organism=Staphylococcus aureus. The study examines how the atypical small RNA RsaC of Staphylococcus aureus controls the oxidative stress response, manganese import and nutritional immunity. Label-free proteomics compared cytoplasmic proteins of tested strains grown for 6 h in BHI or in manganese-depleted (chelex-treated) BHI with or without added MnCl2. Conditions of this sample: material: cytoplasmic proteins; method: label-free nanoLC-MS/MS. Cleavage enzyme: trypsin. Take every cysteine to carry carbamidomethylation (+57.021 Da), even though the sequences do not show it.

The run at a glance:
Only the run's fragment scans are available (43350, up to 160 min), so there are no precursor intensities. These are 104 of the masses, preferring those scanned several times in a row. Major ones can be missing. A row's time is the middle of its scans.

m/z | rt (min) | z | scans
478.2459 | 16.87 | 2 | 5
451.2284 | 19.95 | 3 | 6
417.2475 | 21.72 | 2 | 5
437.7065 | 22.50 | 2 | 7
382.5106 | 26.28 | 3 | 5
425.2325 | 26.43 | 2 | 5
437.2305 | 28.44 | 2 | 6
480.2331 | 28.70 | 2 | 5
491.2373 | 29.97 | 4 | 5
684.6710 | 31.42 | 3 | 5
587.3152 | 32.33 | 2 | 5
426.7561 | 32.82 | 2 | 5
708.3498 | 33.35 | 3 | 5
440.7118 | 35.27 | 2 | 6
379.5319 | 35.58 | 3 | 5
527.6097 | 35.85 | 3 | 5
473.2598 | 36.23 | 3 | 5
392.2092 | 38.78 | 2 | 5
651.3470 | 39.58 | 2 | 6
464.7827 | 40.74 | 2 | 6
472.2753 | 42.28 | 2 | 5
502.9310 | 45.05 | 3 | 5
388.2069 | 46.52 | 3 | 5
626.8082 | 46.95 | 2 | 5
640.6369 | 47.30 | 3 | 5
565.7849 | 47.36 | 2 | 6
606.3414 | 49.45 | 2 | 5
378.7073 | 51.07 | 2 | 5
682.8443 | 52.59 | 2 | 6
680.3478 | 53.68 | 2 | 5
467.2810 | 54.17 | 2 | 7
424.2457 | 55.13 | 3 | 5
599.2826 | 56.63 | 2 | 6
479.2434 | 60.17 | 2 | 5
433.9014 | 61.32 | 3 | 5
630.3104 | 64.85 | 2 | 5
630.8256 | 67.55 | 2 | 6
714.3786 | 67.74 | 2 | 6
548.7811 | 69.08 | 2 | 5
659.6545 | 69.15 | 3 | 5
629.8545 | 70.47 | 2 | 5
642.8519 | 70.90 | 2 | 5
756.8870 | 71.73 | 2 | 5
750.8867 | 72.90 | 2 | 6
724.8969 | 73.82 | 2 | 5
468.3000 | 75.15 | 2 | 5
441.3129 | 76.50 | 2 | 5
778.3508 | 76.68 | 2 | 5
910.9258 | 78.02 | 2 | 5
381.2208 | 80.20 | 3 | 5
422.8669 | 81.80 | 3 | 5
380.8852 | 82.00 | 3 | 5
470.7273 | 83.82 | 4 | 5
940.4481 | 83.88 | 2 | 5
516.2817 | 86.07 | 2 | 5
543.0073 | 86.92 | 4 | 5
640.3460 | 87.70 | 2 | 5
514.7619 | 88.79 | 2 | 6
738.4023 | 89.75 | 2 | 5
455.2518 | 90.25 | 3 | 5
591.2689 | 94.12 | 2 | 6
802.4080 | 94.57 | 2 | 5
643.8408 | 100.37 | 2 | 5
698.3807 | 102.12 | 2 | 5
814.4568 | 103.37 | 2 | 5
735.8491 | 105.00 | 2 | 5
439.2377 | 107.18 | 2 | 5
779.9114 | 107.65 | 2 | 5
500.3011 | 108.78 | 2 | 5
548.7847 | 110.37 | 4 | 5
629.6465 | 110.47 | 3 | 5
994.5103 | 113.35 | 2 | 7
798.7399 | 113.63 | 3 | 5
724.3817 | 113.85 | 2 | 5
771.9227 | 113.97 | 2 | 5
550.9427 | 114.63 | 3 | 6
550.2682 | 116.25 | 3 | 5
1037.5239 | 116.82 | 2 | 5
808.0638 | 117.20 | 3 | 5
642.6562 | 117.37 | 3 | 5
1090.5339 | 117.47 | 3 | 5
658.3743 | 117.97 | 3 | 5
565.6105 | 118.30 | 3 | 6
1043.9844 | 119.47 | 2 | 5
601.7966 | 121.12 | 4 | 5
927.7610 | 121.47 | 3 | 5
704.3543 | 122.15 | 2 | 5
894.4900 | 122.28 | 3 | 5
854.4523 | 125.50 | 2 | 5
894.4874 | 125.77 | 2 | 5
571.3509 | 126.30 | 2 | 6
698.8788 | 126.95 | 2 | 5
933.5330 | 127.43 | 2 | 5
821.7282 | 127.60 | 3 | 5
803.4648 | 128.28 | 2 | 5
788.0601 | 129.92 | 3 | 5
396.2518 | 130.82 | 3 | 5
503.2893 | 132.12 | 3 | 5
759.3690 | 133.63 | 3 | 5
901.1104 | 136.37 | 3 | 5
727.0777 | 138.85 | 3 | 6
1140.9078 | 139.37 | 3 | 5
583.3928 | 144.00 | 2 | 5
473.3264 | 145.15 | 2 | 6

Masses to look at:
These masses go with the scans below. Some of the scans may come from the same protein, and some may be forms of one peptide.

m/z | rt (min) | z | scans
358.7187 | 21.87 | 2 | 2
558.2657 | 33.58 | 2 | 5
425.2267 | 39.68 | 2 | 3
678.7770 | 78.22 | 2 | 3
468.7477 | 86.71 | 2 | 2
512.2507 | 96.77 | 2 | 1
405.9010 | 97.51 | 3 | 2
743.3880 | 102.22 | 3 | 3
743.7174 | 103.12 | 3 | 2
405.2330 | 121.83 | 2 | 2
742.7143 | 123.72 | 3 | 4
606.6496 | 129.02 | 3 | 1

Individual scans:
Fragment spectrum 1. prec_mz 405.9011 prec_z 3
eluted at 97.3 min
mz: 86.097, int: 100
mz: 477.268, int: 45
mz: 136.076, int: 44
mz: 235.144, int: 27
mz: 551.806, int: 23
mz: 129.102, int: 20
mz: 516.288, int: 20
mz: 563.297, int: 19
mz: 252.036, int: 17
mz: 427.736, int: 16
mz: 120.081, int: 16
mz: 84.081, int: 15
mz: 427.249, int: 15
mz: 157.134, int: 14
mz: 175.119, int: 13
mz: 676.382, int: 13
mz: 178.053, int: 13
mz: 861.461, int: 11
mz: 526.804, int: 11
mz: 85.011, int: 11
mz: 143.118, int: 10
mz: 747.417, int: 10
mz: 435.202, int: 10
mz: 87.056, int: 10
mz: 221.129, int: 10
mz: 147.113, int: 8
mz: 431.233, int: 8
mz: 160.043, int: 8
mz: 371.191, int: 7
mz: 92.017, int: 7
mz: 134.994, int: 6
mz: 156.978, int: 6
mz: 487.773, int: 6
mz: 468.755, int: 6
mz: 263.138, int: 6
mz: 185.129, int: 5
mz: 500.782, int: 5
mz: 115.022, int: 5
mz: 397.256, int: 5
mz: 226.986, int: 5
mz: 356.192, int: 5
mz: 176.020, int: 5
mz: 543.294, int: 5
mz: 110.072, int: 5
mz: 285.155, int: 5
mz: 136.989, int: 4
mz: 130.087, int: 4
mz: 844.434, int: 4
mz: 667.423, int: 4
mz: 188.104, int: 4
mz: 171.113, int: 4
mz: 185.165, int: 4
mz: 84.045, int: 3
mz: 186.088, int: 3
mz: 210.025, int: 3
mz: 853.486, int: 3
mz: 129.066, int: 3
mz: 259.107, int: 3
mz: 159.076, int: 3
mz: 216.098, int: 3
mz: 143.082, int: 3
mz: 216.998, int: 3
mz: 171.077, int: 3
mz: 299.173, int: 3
Best match: IAGLNAIKMER
Confidence: secure
Other possibilities: -
Assignments:
m/z 175.119: y1
m/z 435.202: y3
m/z 563.297: y4
m/z 676.382: y5
m/z 747.417: y6
m/z 861.461: y7
m/z 431.233: y7++
m/z 487.773: y8++
m/z 516.288: y9++
m/z 551.806: y10++
m/z 185.129: b2
m/z 844.434: y7-NH3
m/z 543.294: y10-NH3++
m/z 157.134: a2
m/z 285.155: GLN internal
m/z 299.173: LNA internal
m/z 356.192: AGLN internal
m/z 84.045: immonium E-H2O
m/z 84.081: immonium K-NH3
m/z 86.097: immonium L/I
m/z 87.056: immonium N

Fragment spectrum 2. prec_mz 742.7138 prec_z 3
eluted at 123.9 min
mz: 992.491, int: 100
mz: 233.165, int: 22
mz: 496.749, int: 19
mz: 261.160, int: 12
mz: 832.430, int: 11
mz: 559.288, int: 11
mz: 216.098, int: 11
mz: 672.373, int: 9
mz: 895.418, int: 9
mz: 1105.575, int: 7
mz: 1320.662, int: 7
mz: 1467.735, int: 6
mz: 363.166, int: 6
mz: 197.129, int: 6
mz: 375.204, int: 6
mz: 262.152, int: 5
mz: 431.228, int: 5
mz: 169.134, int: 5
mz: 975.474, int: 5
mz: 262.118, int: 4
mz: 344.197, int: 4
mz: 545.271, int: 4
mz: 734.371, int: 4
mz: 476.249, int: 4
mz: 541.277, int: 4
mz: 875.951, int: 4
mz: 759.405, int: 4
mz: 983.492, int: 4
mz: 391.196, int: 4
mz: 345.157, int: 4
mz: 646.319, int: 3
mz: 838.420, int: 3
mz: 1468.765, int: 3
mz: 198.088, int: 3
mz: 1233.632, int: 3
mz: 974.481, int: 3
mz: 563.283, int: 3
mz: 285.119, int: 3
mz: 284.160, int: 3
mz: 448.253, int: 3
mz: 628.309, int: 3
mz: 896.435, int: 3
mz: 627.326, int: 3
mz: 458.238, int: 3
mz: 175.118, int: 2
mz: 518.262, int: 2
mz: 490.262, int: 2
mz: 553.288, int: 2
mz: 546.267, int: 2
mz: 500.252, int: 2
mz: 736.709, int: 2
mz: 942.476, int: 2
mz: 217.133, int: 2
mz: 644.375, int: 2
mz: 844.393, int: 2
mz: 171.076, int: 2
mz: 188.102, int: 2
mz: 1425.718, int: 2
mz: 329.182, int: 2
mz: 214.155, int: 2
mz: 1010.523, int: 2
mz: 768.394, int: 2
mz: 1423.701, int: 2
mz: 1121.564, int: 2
Best match: LFNTSPVFSQIPGPNHVESR
Confidence: secure
Other possibilities: -
Assignments:
m/z 175.118: y1
m/z 262.152: y2
m/z 391.196: y3
m/z 490.262: y4
m/z 627.326: y5
m/z 838.420: y7
m/z 992.491: y9
m/z 496.749: y9++
m/z 1105.575: y10
m/z 553.288: y10++
m/z 1233.632: y11
m/z 1320.662: y12
m/z 1467.735: y13
m/z 734.371: y13++
m/z 832.430: y15++
m/z 875.951: y16++
m/z 983.492: y18++
m/z 261.160: b2
m/z 375.204: b3
m/z 476.249: b4
m/z 563.283: b5
m/z 759.405: b7
m/z 1121.564: b10
m/z 974.481: y9-H2O
m/z 975.474: y9-NH3
m/z 458.238: b4-H2O
m/z 545.271: b5-H2O
m/z 1468.765: b14-NH3
m/z 233.165: a2
m/z 448.253: a4
m/z 736.709: parent-H2O+++
m/z 169.134: PV-CO internal
m/z 188.102: NT-CO internal
m/z 197.129: PV internal
m/z 198.088: NT-H2O internal
m/z 216.098: NT internal
m/z 262.118: FN internal
m/z 284.160: SPV internal
m/z 329.182: SQI internal
m/z 344.197: PVF internal
m/z 345.157: FNT-H2O internal
m/z 363.166: FNT internal
m/z 431.228: SPVF internal
m/z 559.288: PVFSQ internal
m/z 672.373: PVFSQI internal

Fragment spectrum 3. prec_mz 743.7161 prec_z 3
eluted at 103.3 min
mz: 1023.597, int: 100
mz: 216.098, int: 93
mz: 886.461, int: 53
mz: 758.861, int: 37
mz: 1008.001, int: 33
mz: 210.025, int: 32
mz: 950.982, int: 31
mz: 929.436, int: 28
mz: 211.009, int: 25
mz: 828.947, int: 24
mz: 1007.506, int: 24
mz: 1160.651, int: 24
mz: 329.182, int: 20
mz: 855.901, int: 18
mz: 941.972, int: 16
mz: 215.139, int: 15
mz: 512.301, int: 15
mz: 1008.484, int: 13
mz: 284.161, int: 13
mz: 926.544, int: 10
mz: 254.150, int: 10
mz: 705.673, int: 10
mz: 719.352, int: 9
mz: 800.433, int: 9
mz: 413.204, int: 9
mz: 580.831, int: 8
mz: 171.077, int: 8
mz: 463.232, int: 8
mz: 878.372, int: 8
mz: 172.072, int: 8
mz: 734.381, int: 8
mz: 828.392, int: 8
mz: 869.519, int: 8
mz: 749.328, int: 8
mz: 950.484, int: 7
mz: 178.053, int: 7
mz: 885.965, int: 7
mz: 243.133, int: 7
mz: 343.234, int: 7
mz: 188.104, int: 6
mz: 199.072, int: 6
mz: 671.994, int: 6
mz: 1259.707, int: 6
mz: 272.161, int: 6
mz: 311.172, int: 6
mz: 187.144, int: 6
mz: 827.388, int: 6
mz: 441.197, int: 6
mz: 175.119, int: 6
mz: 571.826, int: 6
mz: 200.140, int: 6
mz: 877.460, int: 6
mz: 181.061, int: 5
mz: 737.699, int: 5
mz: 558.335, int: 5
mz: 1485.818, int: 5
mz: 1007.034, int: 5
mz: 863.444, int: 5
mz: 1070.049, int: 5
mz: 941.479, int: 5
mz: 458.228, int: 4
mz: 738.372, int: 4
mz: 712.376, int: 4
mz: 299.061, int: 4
Best match: TNLEN(deam)GNPEVHPGPTLLNVGR
Confidence: probable
Other possibilities: -
Assignments:
m/z 175.119: y1
m/z 558.335: y5
m/z 869.519: y8
m/z 926.544: y9
m/z 1023.597: y10
m/z 512.301: y10++
m/z 1160.651: y11
m/z 580.831: y11++
m/z 1485.818: y14
m/z 800.433: y15++
m/z 828.947: y16++
m/z 886.461: y17++
m/z 950.982: y18++
m/z 216.098: b2
m/z 329.182: b3
m/z 458.228: b4
m/z 571.826: y11-H2O++
m/z 877.460: y17-H2O++
m/z 941.972: y18-H2O++
m/z 199.072: b2-NH3
m/z 311.172: b3-H2O
m/z 441.197: b4-NH3
m/z 827.388: b16-H2O++
m/z 188.104: a2
m/z 172.072: GN internal
m/z 187.144: TL-CO internal
m/z 215.139: TL internal
m/z 243.133: LE internal
m/z 463.232: PEVH internal

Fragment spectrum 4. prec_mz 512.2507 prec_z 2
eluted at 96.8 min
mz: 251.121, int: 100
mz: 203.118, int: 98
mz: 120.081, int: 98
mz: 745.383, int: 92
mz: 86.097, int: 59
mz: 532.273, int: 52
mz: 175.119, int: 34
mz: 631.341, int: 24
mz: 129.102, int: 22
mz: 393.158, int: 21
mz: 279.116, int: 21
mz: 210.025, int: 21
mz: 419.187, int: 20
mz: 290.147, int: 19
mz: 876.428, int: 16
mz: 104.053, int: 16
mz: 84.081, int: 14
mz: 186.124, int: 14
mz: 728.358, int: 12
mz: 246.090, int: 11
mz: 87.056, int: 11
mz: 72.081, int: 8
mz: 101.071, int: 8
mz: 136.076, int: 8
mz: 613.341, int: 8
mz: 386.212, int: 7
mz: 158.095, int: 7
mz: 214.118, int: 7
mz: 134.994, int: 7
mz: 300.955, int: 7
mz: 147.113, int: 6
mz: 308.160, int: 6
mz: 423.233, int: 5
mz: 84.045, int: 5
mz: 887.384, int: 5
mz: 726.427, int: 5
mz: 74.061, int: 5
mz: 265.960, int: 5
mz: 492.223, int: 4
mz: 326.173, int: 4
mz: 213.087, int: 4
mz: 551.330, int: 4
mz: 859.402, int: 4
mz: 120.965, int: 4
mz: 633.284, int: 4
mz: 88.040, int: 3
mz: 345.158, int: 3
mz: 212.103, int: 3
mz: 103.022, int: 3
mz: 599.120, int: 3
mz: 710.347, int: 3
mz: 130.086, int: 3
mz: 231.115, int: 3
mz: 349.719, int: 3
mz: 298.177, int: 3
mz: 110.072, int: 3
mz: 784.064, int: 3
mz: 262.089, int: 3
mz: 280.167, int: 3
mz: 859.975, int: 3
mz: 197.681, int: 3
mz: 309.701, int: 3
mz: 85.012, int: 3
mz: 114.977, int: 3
Best match: FMNVLEDR
Confidence: secure
Other possibilities: -
Assignments:
m/z 175.119: y1
m/z 290.147: y2
m/z 419.187: y3
m/z 532.273: y4
m/z 631.341: y5
m/z 745.383: y6
m/z 876.428: y7
m/z 279.116: b2
m/z 393.158: b3
m/z 492.223: b4
m/z 728.358: y6-NH3
m/z 859.402: y7-NH3
m/z 251.121: a2
m/z 186.124: NV-CO internal
m/z 214.118: NV internal
m/z 246.090: MN internal
m/z 345.158: MNV internal
m/z 72.081: immonium V
m/z 84.045: immonium E-H2O
m/z 86.097: immonium L/I
m/z 87.056: immonium N
m/z 88.040: immonium D
m/z 104.053: immonium M
m/z 120.081: immonium F

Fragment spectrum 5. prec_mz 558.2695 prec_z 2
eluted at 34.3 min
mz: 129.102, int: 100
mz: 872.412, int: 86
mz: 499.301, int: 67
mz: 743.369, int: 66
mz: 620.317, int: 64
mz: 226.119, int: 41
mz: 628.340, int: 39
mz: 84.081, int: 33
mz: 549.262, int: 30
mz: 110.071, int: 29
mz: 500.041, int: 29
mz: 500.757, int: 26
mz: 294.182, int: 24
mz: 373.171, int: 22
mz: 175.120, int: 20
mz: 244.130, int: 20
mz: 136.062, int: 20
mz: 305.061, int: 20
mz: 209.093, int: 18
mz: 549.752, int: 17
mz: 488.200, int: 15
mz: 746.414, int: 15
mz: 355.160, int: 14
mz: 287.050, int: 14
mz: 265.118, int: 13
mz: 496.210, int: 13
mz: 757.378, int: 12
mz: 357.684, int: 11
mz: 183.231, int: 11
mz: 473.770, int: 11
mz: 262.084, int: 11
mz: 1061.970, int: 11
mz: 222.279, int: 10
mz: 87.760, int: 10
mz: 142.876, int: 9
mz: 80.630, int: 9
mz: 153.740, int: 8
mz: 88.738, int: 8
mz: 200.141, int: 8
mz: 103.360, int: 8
Best match: DKEDEPLNR
Confidence: secure
Other possibilities: -
Assignments:
m/z 175.120: y1
m/z 499.301: y4
m/z 628.340: y5
m/z 743.369: y6
m/z 872.412: y7
m/z 500.757: y8++
m/z 244.130: b2
m/z 373.171: b3
m/z 488.200: b4
m/z 226.119: b2-H2O
m/z 355.160: b3-H2O
m/z 549.262: parent-H2O++
m/z 549.752: parent-NH3++
m/z 84.081: immonium K-NH3

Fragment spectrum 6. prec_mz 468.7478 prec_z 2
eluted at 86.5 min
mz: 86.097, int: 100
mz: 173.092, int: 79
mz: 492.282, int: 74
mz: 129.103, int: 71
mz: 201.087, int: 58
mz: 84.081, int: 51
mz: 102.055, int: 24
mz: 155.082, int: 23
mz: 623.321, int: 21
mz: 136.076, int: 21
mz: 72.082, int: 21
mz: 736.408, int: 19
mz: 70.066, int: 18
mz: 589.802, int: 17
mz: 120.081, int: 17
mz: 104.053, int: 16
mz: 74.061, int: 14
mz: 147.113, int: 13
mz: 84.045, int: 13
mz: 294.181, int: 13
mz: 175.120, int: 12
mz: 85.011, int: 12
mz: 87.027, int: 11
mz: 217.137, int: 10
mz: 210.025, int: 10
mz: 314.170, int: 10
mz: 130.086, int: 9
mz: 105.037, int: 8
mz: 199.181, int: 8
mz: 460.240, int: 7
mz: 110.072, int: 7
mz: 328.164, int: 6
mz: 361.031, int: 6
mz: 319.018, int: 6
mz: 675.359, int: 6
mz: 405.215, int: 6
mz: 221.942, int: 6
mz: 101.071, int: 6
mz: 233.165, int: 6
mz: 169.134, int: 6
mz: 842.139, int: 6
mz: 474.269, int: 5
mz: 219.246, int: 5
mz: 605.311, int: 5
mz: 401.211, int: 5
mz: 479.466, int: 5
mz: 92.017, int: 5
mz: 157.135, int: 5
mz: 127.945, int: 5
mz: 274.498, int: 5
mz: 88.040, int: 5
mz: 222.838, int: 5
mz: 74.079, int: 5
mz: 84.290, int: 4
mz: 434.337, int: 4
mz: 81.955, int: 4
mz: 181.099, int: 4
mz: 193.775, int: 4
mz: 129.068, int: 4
Best match: AEIMPTFK
Confidence: secure
Other possibilities: -
Assignments:
m/z 147.113: y1
m/z 294.181: y2
m/z 492.282: y4
m/z 623.321: y5
m/z 736.408: y6
m/z 201.087: b2
m/z 314.170: b3
m/z 129.103: y1-H2O
m/z 130.086: y1-NH3
m/z 474.269: y4-H2O
m/z 605.311: y5-H2O
m/z 173.092: a2
m/z 70.066: immonium P
m/z 74.061: immonium T
m/z 84.045: immonium E-H2O
m/z 84.081: immonium K-NH3
m/z 86.097: immonium L/I
m/z 102.055: immonium E
m/z 104.053: immonium M
m/z 120.081: immonium F

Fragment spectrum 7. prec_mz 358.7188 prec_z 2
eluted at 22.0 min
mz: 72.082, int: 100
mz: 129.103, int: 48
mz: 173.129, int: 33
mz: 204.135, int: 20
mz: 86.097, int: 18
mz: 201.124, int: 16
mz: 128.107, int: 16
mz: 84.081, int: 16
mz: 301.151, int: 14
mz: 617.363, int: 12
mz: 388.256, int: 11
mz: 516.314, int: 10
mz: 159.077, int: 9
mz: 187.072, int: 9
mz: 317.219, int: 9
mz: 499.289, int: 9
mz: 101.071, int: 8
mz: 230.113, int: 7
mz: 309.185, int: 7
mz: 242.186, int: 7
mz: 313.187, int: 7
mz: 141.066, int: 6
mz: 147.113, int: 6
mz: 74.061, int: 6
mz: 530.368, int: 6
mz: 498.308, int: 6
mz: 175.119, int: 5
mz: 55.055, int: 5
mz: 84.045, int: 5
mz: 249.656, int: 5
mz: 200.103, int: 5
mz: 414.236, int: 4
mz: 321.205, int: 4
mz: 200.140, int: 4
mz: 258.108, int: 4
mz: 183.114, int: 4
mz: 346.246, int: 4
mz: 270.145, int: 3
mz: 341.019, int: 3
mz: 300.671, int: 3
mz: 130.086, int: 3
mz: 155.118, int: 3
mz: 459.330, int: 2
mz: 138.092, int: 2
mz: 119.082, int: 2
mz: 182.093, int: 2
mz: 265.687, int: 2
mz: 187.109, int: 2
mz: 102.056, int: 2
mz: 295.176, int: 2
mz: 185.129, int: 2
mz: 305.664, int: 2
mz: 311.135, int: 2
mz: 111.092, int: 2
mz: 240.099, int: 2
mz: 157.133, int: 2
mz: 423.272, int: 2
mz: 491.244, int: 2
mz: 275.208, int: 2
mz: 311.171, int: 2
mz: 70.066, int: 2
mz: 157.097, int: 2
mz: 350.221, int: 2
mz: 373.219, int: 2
Best match: VTQALKG
Confidence: secure
Other possibilities: -
Assignments:
m/z 204.135: y2
m/z 317.219: y3
m/z 388.256: y4
m/z 516.314: y5
m/z 617.363: y6
m/z 309.185: y6++
m/z 201.124: b2
m/z 321.205: b6++
m/z 187.109: y2-NH3
m/z 499.289: y5-NH3
m/z 300.671: y6-NH3++
m/z 183.114: b2-H2O
m/z 311.171: b3-H2O
m/z 173.129: a2
m/z 157.133: AL-CO internal
m/z 185.129: AL internal
m/z 200.103: QA internal
m/z 230.113: TQ internal
m/z 242.186: LK internal
m/z 301.151: TQA internal
m/z 313.187: QAL internal
m/z 414.236: TQAL internal
m/z 72.082: immonium V
m/z 74.061: immonium T
m/z 84.045: immonium Q-NH3
m/z 84.081: immonium K-NH3
m/z 86.097: immonium L/I
m/z 101.071: immonium Q

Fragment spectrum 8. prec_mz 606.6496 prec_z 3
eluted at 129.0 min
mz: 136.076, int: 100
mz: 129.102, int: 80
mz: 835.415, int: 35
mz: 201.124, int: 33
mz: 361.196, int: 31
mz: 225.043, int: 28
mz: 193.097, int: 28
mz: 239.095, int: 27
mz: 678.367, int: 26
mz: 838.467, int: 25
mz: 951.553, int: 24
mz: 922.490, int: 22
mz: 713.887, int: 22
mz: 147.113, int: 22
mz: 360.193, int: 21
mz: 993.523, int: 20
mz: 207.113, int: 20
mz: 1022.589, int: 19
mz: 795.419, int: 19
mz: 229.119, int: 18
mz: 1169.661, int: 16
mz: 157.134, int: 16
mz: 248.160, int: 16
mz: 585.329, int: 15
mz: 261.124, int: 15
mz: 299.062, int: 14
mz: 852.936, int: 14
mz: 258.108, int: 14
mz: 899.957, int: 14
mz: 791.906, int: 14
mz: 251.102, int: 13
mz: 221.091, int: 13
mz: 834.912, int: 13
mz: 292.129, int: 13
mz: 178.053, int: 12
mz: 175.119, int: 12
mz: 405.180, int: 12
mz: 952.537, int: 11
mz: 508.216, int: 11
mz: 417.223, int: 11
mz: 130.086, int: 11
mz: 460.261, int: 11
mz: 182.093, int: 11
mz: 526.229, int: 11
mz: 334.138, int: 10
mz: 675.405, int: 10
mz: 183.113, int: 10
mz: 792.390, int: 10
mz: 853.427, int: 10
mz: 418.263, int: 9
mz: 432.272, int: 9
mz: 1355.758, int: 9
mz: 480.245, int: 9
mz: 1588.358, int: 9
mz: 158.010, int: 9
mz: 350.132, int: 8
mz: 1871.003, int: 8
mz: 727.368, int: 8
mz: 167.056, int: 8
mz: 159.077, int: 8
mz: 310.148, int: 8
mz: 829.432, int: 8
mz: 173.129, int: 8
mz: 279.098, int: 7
Best match: IDYAGEFALYKEGITK
Confidence: secure
Other possibilities: -
Assignments:
m/z 147.113: y1
m/z 248.160: y2
m/z 418.263: y4
m/z 675.405: y6
m/z 838.467: y7
m/z 951.553: y8
m/z 1022.589: y9
m/z 1169.661: y10
m/z 585.329: y10++
m/z 678.367: y12++
m/z 713.887: y13++
m/z 795.419: y14++
m/z 852.936: y15++
m/z 229.119: b2
m/z 129.102: y1-H2O
m/z 130.086: y1-NH3
m/z 201.124: a2
m/z 258.108: AGE internal
m/z 292.129: YAG internal
m/z 334.138: GEF internal
m/z 350.132: DYA internal
m/z 405.180: AGEF internal
m/z 136.076: immonium Y

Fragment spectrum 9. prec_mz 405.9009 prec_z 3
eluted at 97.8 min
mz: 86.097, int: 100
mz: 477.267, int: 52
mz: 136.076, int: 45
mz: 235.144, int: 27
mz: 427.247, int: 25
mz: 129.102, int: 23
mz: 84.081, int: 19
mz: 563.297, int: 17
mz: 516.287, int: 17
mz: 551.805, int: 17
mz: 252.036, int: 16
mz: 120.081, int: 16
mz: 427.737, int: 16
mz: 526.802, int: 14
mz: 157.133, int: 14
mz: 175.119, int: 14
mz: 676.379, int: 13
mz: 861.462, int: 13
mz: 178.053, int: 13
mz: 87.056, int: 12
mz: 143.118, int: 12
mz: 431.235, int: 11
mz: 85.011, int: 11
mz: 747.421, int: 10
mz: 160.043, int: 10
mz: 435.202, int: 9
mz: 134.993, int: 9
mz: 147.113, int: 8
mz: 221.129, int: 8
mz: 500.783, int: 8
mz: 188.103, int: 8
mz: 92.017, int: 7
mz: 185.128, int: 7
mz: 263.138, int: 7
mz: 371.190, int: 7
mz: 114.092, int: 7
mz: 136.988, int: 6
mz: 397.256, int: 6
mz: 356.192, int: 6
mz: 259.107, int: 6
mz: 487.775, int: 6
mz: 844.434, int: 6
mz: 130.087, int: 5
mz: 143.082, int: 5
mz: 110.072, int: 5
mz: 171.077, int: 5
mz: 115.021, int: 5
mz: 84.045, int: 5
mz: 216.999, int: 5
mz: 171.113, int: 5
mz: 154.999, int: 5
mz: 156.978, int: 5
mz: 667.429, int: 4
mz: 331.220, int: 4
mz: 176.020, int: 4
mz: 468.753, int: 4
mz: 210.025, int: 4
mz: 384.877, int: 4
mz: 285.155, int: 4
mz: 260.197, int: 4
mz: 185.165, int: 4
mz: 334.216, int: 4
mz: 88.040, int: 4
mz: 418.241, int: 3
The same precursor as scan 1 and at about the same time. The peaks in common include that scan's y4, y5, y6, y7, y7++, y8++, y9++ and y10++.
Best match: IAGLNAIKMER
Confidence: secure
Other possibilities: -
Assignments:
m/z 175.119: y1
m/z 435.202: y3
m/z 563.297: y4
m/z 676.379: y5
m/z 747.421: y6
m/z 861.462: y7
m/z 431.235: y7++
m/z 487.775: y8++
m/z 516.287: y9++
m/z 551.805: y10++
m/z 185.128: b2
m/z 844.434: y7-NH3
m/z 157.133: a2
m/z 285.155: GLN internal
m/z 356.192: AGLN internal
m/z 84.045: immonium E-H2O
m/z 84.081: immonium K-NH3
m/z 86.097: immonium L/I
m/z 87.056: immonium N

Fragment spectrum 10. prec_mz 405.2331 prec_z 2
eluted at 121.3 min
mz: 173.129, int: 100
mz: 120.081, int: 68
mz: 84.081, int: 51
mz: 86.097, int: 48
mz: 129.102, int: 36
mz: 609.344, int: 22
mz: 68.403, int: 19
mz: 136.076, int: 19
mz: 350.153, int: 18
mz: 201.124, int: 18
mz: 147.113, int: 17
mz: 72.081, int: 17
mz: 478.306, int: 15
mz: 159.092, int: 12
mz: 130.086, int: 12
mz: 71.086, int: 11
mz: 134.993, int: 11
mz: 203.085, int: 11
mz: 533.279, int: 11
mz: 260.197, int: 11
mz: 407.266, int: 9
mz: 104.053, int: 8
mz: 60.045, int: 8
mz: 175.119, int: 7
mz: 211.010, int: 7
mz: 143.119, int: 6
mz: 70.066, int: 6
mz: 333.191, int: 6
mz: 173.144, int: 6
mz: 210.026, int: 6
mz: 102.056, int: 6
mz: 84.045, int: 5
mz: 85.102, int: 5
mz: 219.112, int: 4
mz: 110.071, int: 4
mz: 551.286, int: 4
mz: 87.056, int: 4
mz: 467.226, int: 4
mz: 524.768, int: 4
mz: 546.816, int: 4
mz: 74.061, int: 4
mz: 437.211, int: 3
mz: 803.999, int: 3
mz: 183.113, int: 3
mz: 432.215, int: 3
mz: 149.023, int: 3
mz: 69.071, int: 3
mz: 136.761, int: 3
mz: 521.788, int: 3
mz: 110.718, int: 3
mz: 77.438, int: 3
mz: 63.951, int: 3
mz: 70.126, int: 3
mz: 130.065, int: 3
Best match: SLMAFLK
Confidence: secure
Other possibilities: -
Assignments:
m/z 147.113: y1
m/z 260.197: y2
m/z 407.266: y3
m/z 478.306: y4
m/z 609.344: y5
m/z 201.124: b2
m/z 129.102: y1-H2O
m/z 130.086: y1-NH3
m/z 183.113: b2-H2O
m/z 60.045: a1
m/z 173.129: a2
m/z 203.085: MA internal
m/z 219.112: AF internal
m/z 350.153: MAF internal
m/z 84.081: immonium K-NH3
m/z 86.097: immonium L/I
m/z 104.053: immonium M
m/z 120.081: immonium F

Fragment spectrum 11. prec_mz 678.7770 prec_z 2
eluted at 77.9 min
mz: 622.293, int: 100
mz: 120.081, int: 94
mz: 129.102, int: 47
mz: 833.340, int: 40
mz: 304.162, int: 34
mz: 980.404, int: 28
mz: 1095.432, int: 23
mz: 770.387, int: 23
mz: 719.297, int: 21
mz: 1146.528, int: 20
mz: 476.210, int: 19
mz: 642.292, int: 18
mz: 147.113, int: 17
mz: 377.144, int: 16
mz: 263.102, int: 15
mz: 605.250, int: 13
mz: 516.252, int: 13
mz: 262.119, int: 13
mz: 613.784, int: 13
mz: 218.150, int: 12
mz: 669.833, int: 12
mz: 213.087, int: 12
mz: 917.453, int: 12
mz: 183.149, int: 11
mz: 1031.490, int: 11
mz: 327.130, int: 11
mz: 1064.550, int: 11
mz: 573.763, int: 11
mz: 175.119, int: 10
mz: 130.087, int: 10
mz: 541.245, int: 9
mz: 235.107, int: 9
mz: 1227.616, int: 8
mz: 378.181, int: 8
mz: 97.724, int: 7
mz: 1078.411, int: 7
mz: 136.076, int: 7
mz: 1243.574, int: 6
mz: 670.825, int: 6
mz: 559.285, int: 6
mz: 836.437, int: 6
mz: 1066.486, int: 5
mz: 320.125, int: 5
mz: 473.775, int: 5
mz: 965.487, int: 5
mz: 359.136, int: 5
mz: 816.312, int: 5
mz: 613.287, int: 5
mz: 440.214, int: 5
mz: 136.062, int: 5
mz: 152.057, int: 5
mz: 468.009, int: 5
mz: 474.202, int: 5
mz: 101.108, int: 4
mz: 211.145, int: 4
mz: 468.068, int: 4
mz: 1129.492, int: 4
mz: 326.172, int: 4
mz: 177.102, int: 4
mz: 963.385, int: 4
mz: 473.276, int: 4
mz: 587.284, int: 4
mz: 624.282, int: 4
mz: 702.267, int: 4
Best match: GGFDFNNEGDER
Confidence: secure
Other possibilities: -
Assignments:
m/z 175.119: y1
m/z 304.162: y2
m/z 476.210: y4
m/z 605.250: y5
m/z 719.297: y6
m/z 833.340: y7
m/z 980.404: y8
m/z 1095.432: y9
m/z 262.119: b3
m/z 377.144: b4
m/z 702.267: y6-NH3
m/z 816.312: y7-NH3
m/z 963.385: y8-NH3
m/z 1078.411: y9-NH3
m/z 359.136: b4-H2O
m/z 320.125: GFD internal
m/z 120.081: immonium F
Likely co-fragmented peptide: LPDNFKTYCAK, charge 2, m/z 678.83; its peaks: y1 147.113, b2 211.145, y2 218.150, b3 326.172, y3 378.181, b4 440.214, y4 541.245, b5 587.284, y5 642.292, y6 770.387, y7 917.453, y9 1146.528, y10 1243.574

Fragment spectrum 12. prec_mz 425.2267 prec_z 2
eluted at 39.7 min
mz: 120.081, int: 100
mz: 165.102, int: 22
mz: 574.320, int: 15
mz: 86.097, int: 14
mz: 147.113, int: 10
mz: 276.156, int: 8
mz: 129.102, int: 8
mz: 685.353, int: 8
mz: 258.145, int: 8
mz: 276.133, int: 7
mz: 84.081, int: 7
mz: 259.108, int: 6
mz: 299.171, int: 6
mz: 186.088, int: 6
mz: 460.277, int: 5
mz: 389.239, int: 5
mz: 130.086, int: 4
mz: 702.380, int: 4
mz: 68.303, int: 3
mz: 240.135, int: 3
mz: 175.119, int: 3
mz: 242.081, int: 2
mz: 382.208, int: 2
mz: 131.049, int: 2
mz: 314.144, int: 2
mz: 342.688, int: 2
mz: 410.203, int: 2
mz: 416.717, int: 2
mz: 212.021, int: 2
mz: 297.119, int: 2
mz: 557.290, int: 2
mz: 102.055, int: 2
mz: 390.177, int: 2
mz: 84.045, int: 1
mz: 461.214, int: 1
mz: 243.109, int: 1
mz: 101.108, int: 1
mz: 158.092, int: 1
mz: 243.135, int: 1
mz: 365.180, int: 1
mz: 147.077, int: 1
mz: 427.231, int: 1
Best match: FQNAIEK
Confidence: secure
Other possibilities: -
Assignments:
m/z 147.113: y1
m/z 276.156: y2
m/z 389.239: y3
m/z 460.277: y4
m/z 574.320: y5
m/z 702.380: y6
m/z 276.133: b2
m/z 390.177: b3
m/z 461.214: b4
m/z 129.102: y1-H2O
m/z 130.086: y1-NH3
m/z 258.145: y2-H2O
m/z 557.290: y5-NH3
m/z 685.353: y6-NH3
m/z 342.688: y6-H2O++
m/z 259.108: b2-NH3
m/z 416.717: parent-NH3++
m/z 158.092: NA-CO internal
m/z 186.088: NA internal
m/z 243.109: QN internal
m/z 243.135: IE internal
m/z 299.171: NAI internal
m/z 314.144: QNA internal
m/z 427.231: QNAI internal
m/z 84.045: immonium E-H2O
m/z 84.081: immonium K-NH3
m/z 86.097: immonium L/I
m/z 101.108: immonium K
m/z 102.055: immonium E
m/z 120.081: immonium F

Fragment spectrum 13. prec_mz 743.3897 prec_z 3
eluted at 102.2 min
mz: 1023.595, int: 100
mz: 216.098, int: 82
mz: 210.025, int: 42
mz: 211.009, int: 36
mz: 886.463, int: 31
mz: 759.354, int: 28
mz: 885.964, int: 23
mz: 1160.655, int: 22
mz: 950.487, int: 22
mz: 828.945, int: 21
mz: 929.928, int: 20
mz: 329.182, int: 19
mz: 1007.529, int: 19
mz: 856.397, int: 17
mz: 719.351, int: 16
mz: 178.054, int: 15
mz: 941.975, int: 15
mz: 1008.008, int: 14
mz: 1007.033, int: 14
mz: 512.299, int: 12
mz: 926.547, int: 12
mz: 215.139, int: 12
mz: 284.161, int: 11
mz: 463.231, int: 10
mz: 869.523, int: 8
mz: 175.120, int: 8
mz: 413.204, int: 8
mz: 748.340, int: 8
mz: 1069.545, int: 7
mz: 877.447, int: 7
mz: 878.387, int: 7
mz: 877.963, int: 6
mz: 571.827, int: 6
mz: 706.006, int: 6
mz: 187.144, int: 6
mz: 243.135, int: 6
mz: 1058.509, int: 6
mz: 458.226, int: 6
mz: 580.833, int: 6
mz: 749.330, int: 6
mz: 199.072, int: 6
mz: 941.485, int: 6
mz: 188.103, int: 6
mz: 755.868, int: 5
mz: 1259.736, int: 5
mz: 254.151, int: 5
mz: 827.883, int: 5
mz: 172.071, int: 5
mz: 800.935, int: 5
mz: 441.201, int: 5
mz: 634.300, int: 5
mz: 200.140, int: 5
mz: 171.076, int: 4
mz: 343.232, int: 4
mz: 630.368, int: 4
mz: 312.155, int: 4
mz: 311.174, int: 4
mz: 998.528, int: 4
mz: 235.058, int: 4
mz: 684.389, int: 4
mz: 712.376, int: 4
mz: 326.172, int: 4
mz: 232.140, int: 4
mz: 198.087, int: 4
Against scan 3, the neutral mass is about 0.98 Da lighter. The peaks in common include scan 3's y1, y8, y9, y10, y10++, y11, y11++ and y16++. Moved by the same mass, divided by the ion's charge: scan 3's y17++ to 885.964, y18++ to 950.487.
Best match: TNLENGNPEVHPGPTLLNVGR
Confidence: probable
Other possibilities: -
Assignments:
m/z 175.120: y1
m/z 232.140: y2
m/z 869.523: y8
m/z 926.547: y9
m/z 1023.595: y10
m/z 512.299: y10++
m/z 1160.655: y11
m/z 580.833: y11++
m/z 1259.736: y12
m/z 630.368: y12++
m/z 828.945: y16++
m/z 885.964: y17++
m/z 950.487: y18++
m/z 1007.033: y19++
m/z 216.098: b2
m/z 329.182: b3
m/z 458.226: b4
m/z 571.827: y11-H2O++
m/z 877.447: y17-NH3++
m/z 941.485: y18-H2O++
m/z 941.975: y18-NH3++
m/z 998.528: y19-NH3++
m/z 198.087: b2-H2O
m/z 199.072: b2-NH3
m/z 311.174: b3-H2O
m/z 312.155: b3-NH3
m/z 441.201: b4-NH3
m/z 188.103: a2
m/z 172.071: NG internal
m/z 187.144: TL-CO internal
m/z 215.139: TL internal
m/z 243.135: LE internal
m/z 326.172: PEV internal
m/z 463.231: PEVH internal
m/z 886.463: y17++ isotope
m/z 1007.529: y19++ isotope

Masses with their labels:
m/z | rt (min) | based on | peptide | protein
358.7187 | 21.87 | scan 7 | VTQALKG | rpe
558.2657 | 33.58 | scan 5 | DKEDEPLNR | 6-phosphogluconate dehydrogenase, decarboxylating (A0A6G4QI60)
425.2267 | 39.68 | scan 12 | FQNAIEK | 6-phosphogluconate dehydrogenase, decarboxylating (A0A6G4QI60)
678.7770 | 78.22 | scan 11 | GGFDFNNEGDER | 6-phosphogluconate dehydrogenase, decarboxylating (A0A6G4QI60)
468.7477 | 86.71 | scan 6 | AEIMPTFK | HAD family hydrolase (A0AAW4Y783)
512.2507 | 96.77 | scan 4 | FMNVLEDR | 6-phosphogluconate dehydrogenase, decarboxylating (A0A6G4QI60)
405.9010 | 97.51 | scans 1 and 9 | IAGLNAIKMER | rpe
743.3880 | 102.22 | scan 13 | TNLENGNPEVHPGPTLLNVGR | 6-phosphogluconate dehydrogenase, decarboxylating (A0A6G4QI60)
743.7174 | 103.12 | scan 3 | TNLEN(deam)GNPEVHPGPTLLNVGR | 6-phosphogluconate dehydrogenase, decarboxylating (A0A6G4QI60)
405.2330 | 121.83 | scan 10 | SLMAFLK | HAD family hydrolase (A0AAW4Y783)
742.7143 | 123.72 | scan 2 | LFNTSPVFSQIPGPNHVESR | 6-phosphogluconate dehydrogenase, decarboxylating (A0A6G4QI60)
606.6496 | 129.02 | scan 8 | IDYAGEFALYKEGITK | 6-phosphogluconate dehydrogenase, decarboxylating (A0A6G4QI60)

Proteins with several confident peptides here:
- Scans 1, 7 and 9: 2 peptides of Ribulose-phosphate 3-epimerase (rpe, A0A0U1MIZ1). These scans cover residues 155-165 and 208-214 of its 214 residues.
- Scans 2, 3, 4, 5, 8, 11, 12 and 13: 7 peptides of 6-phosphogluconate dehydrogenase, decarboxylating (G0Z46_12745, A0A6G4QI60). These scans cover residues 38-56, 116-123, 192-228 and 268-296 of its 360 residues.
- Scans 6 and 10: 2 peptides of HAD family hydrolase (LB359_06770, A0AAW4Y783). These scans cover residues 87-93 and 108-115 of its 211 residues.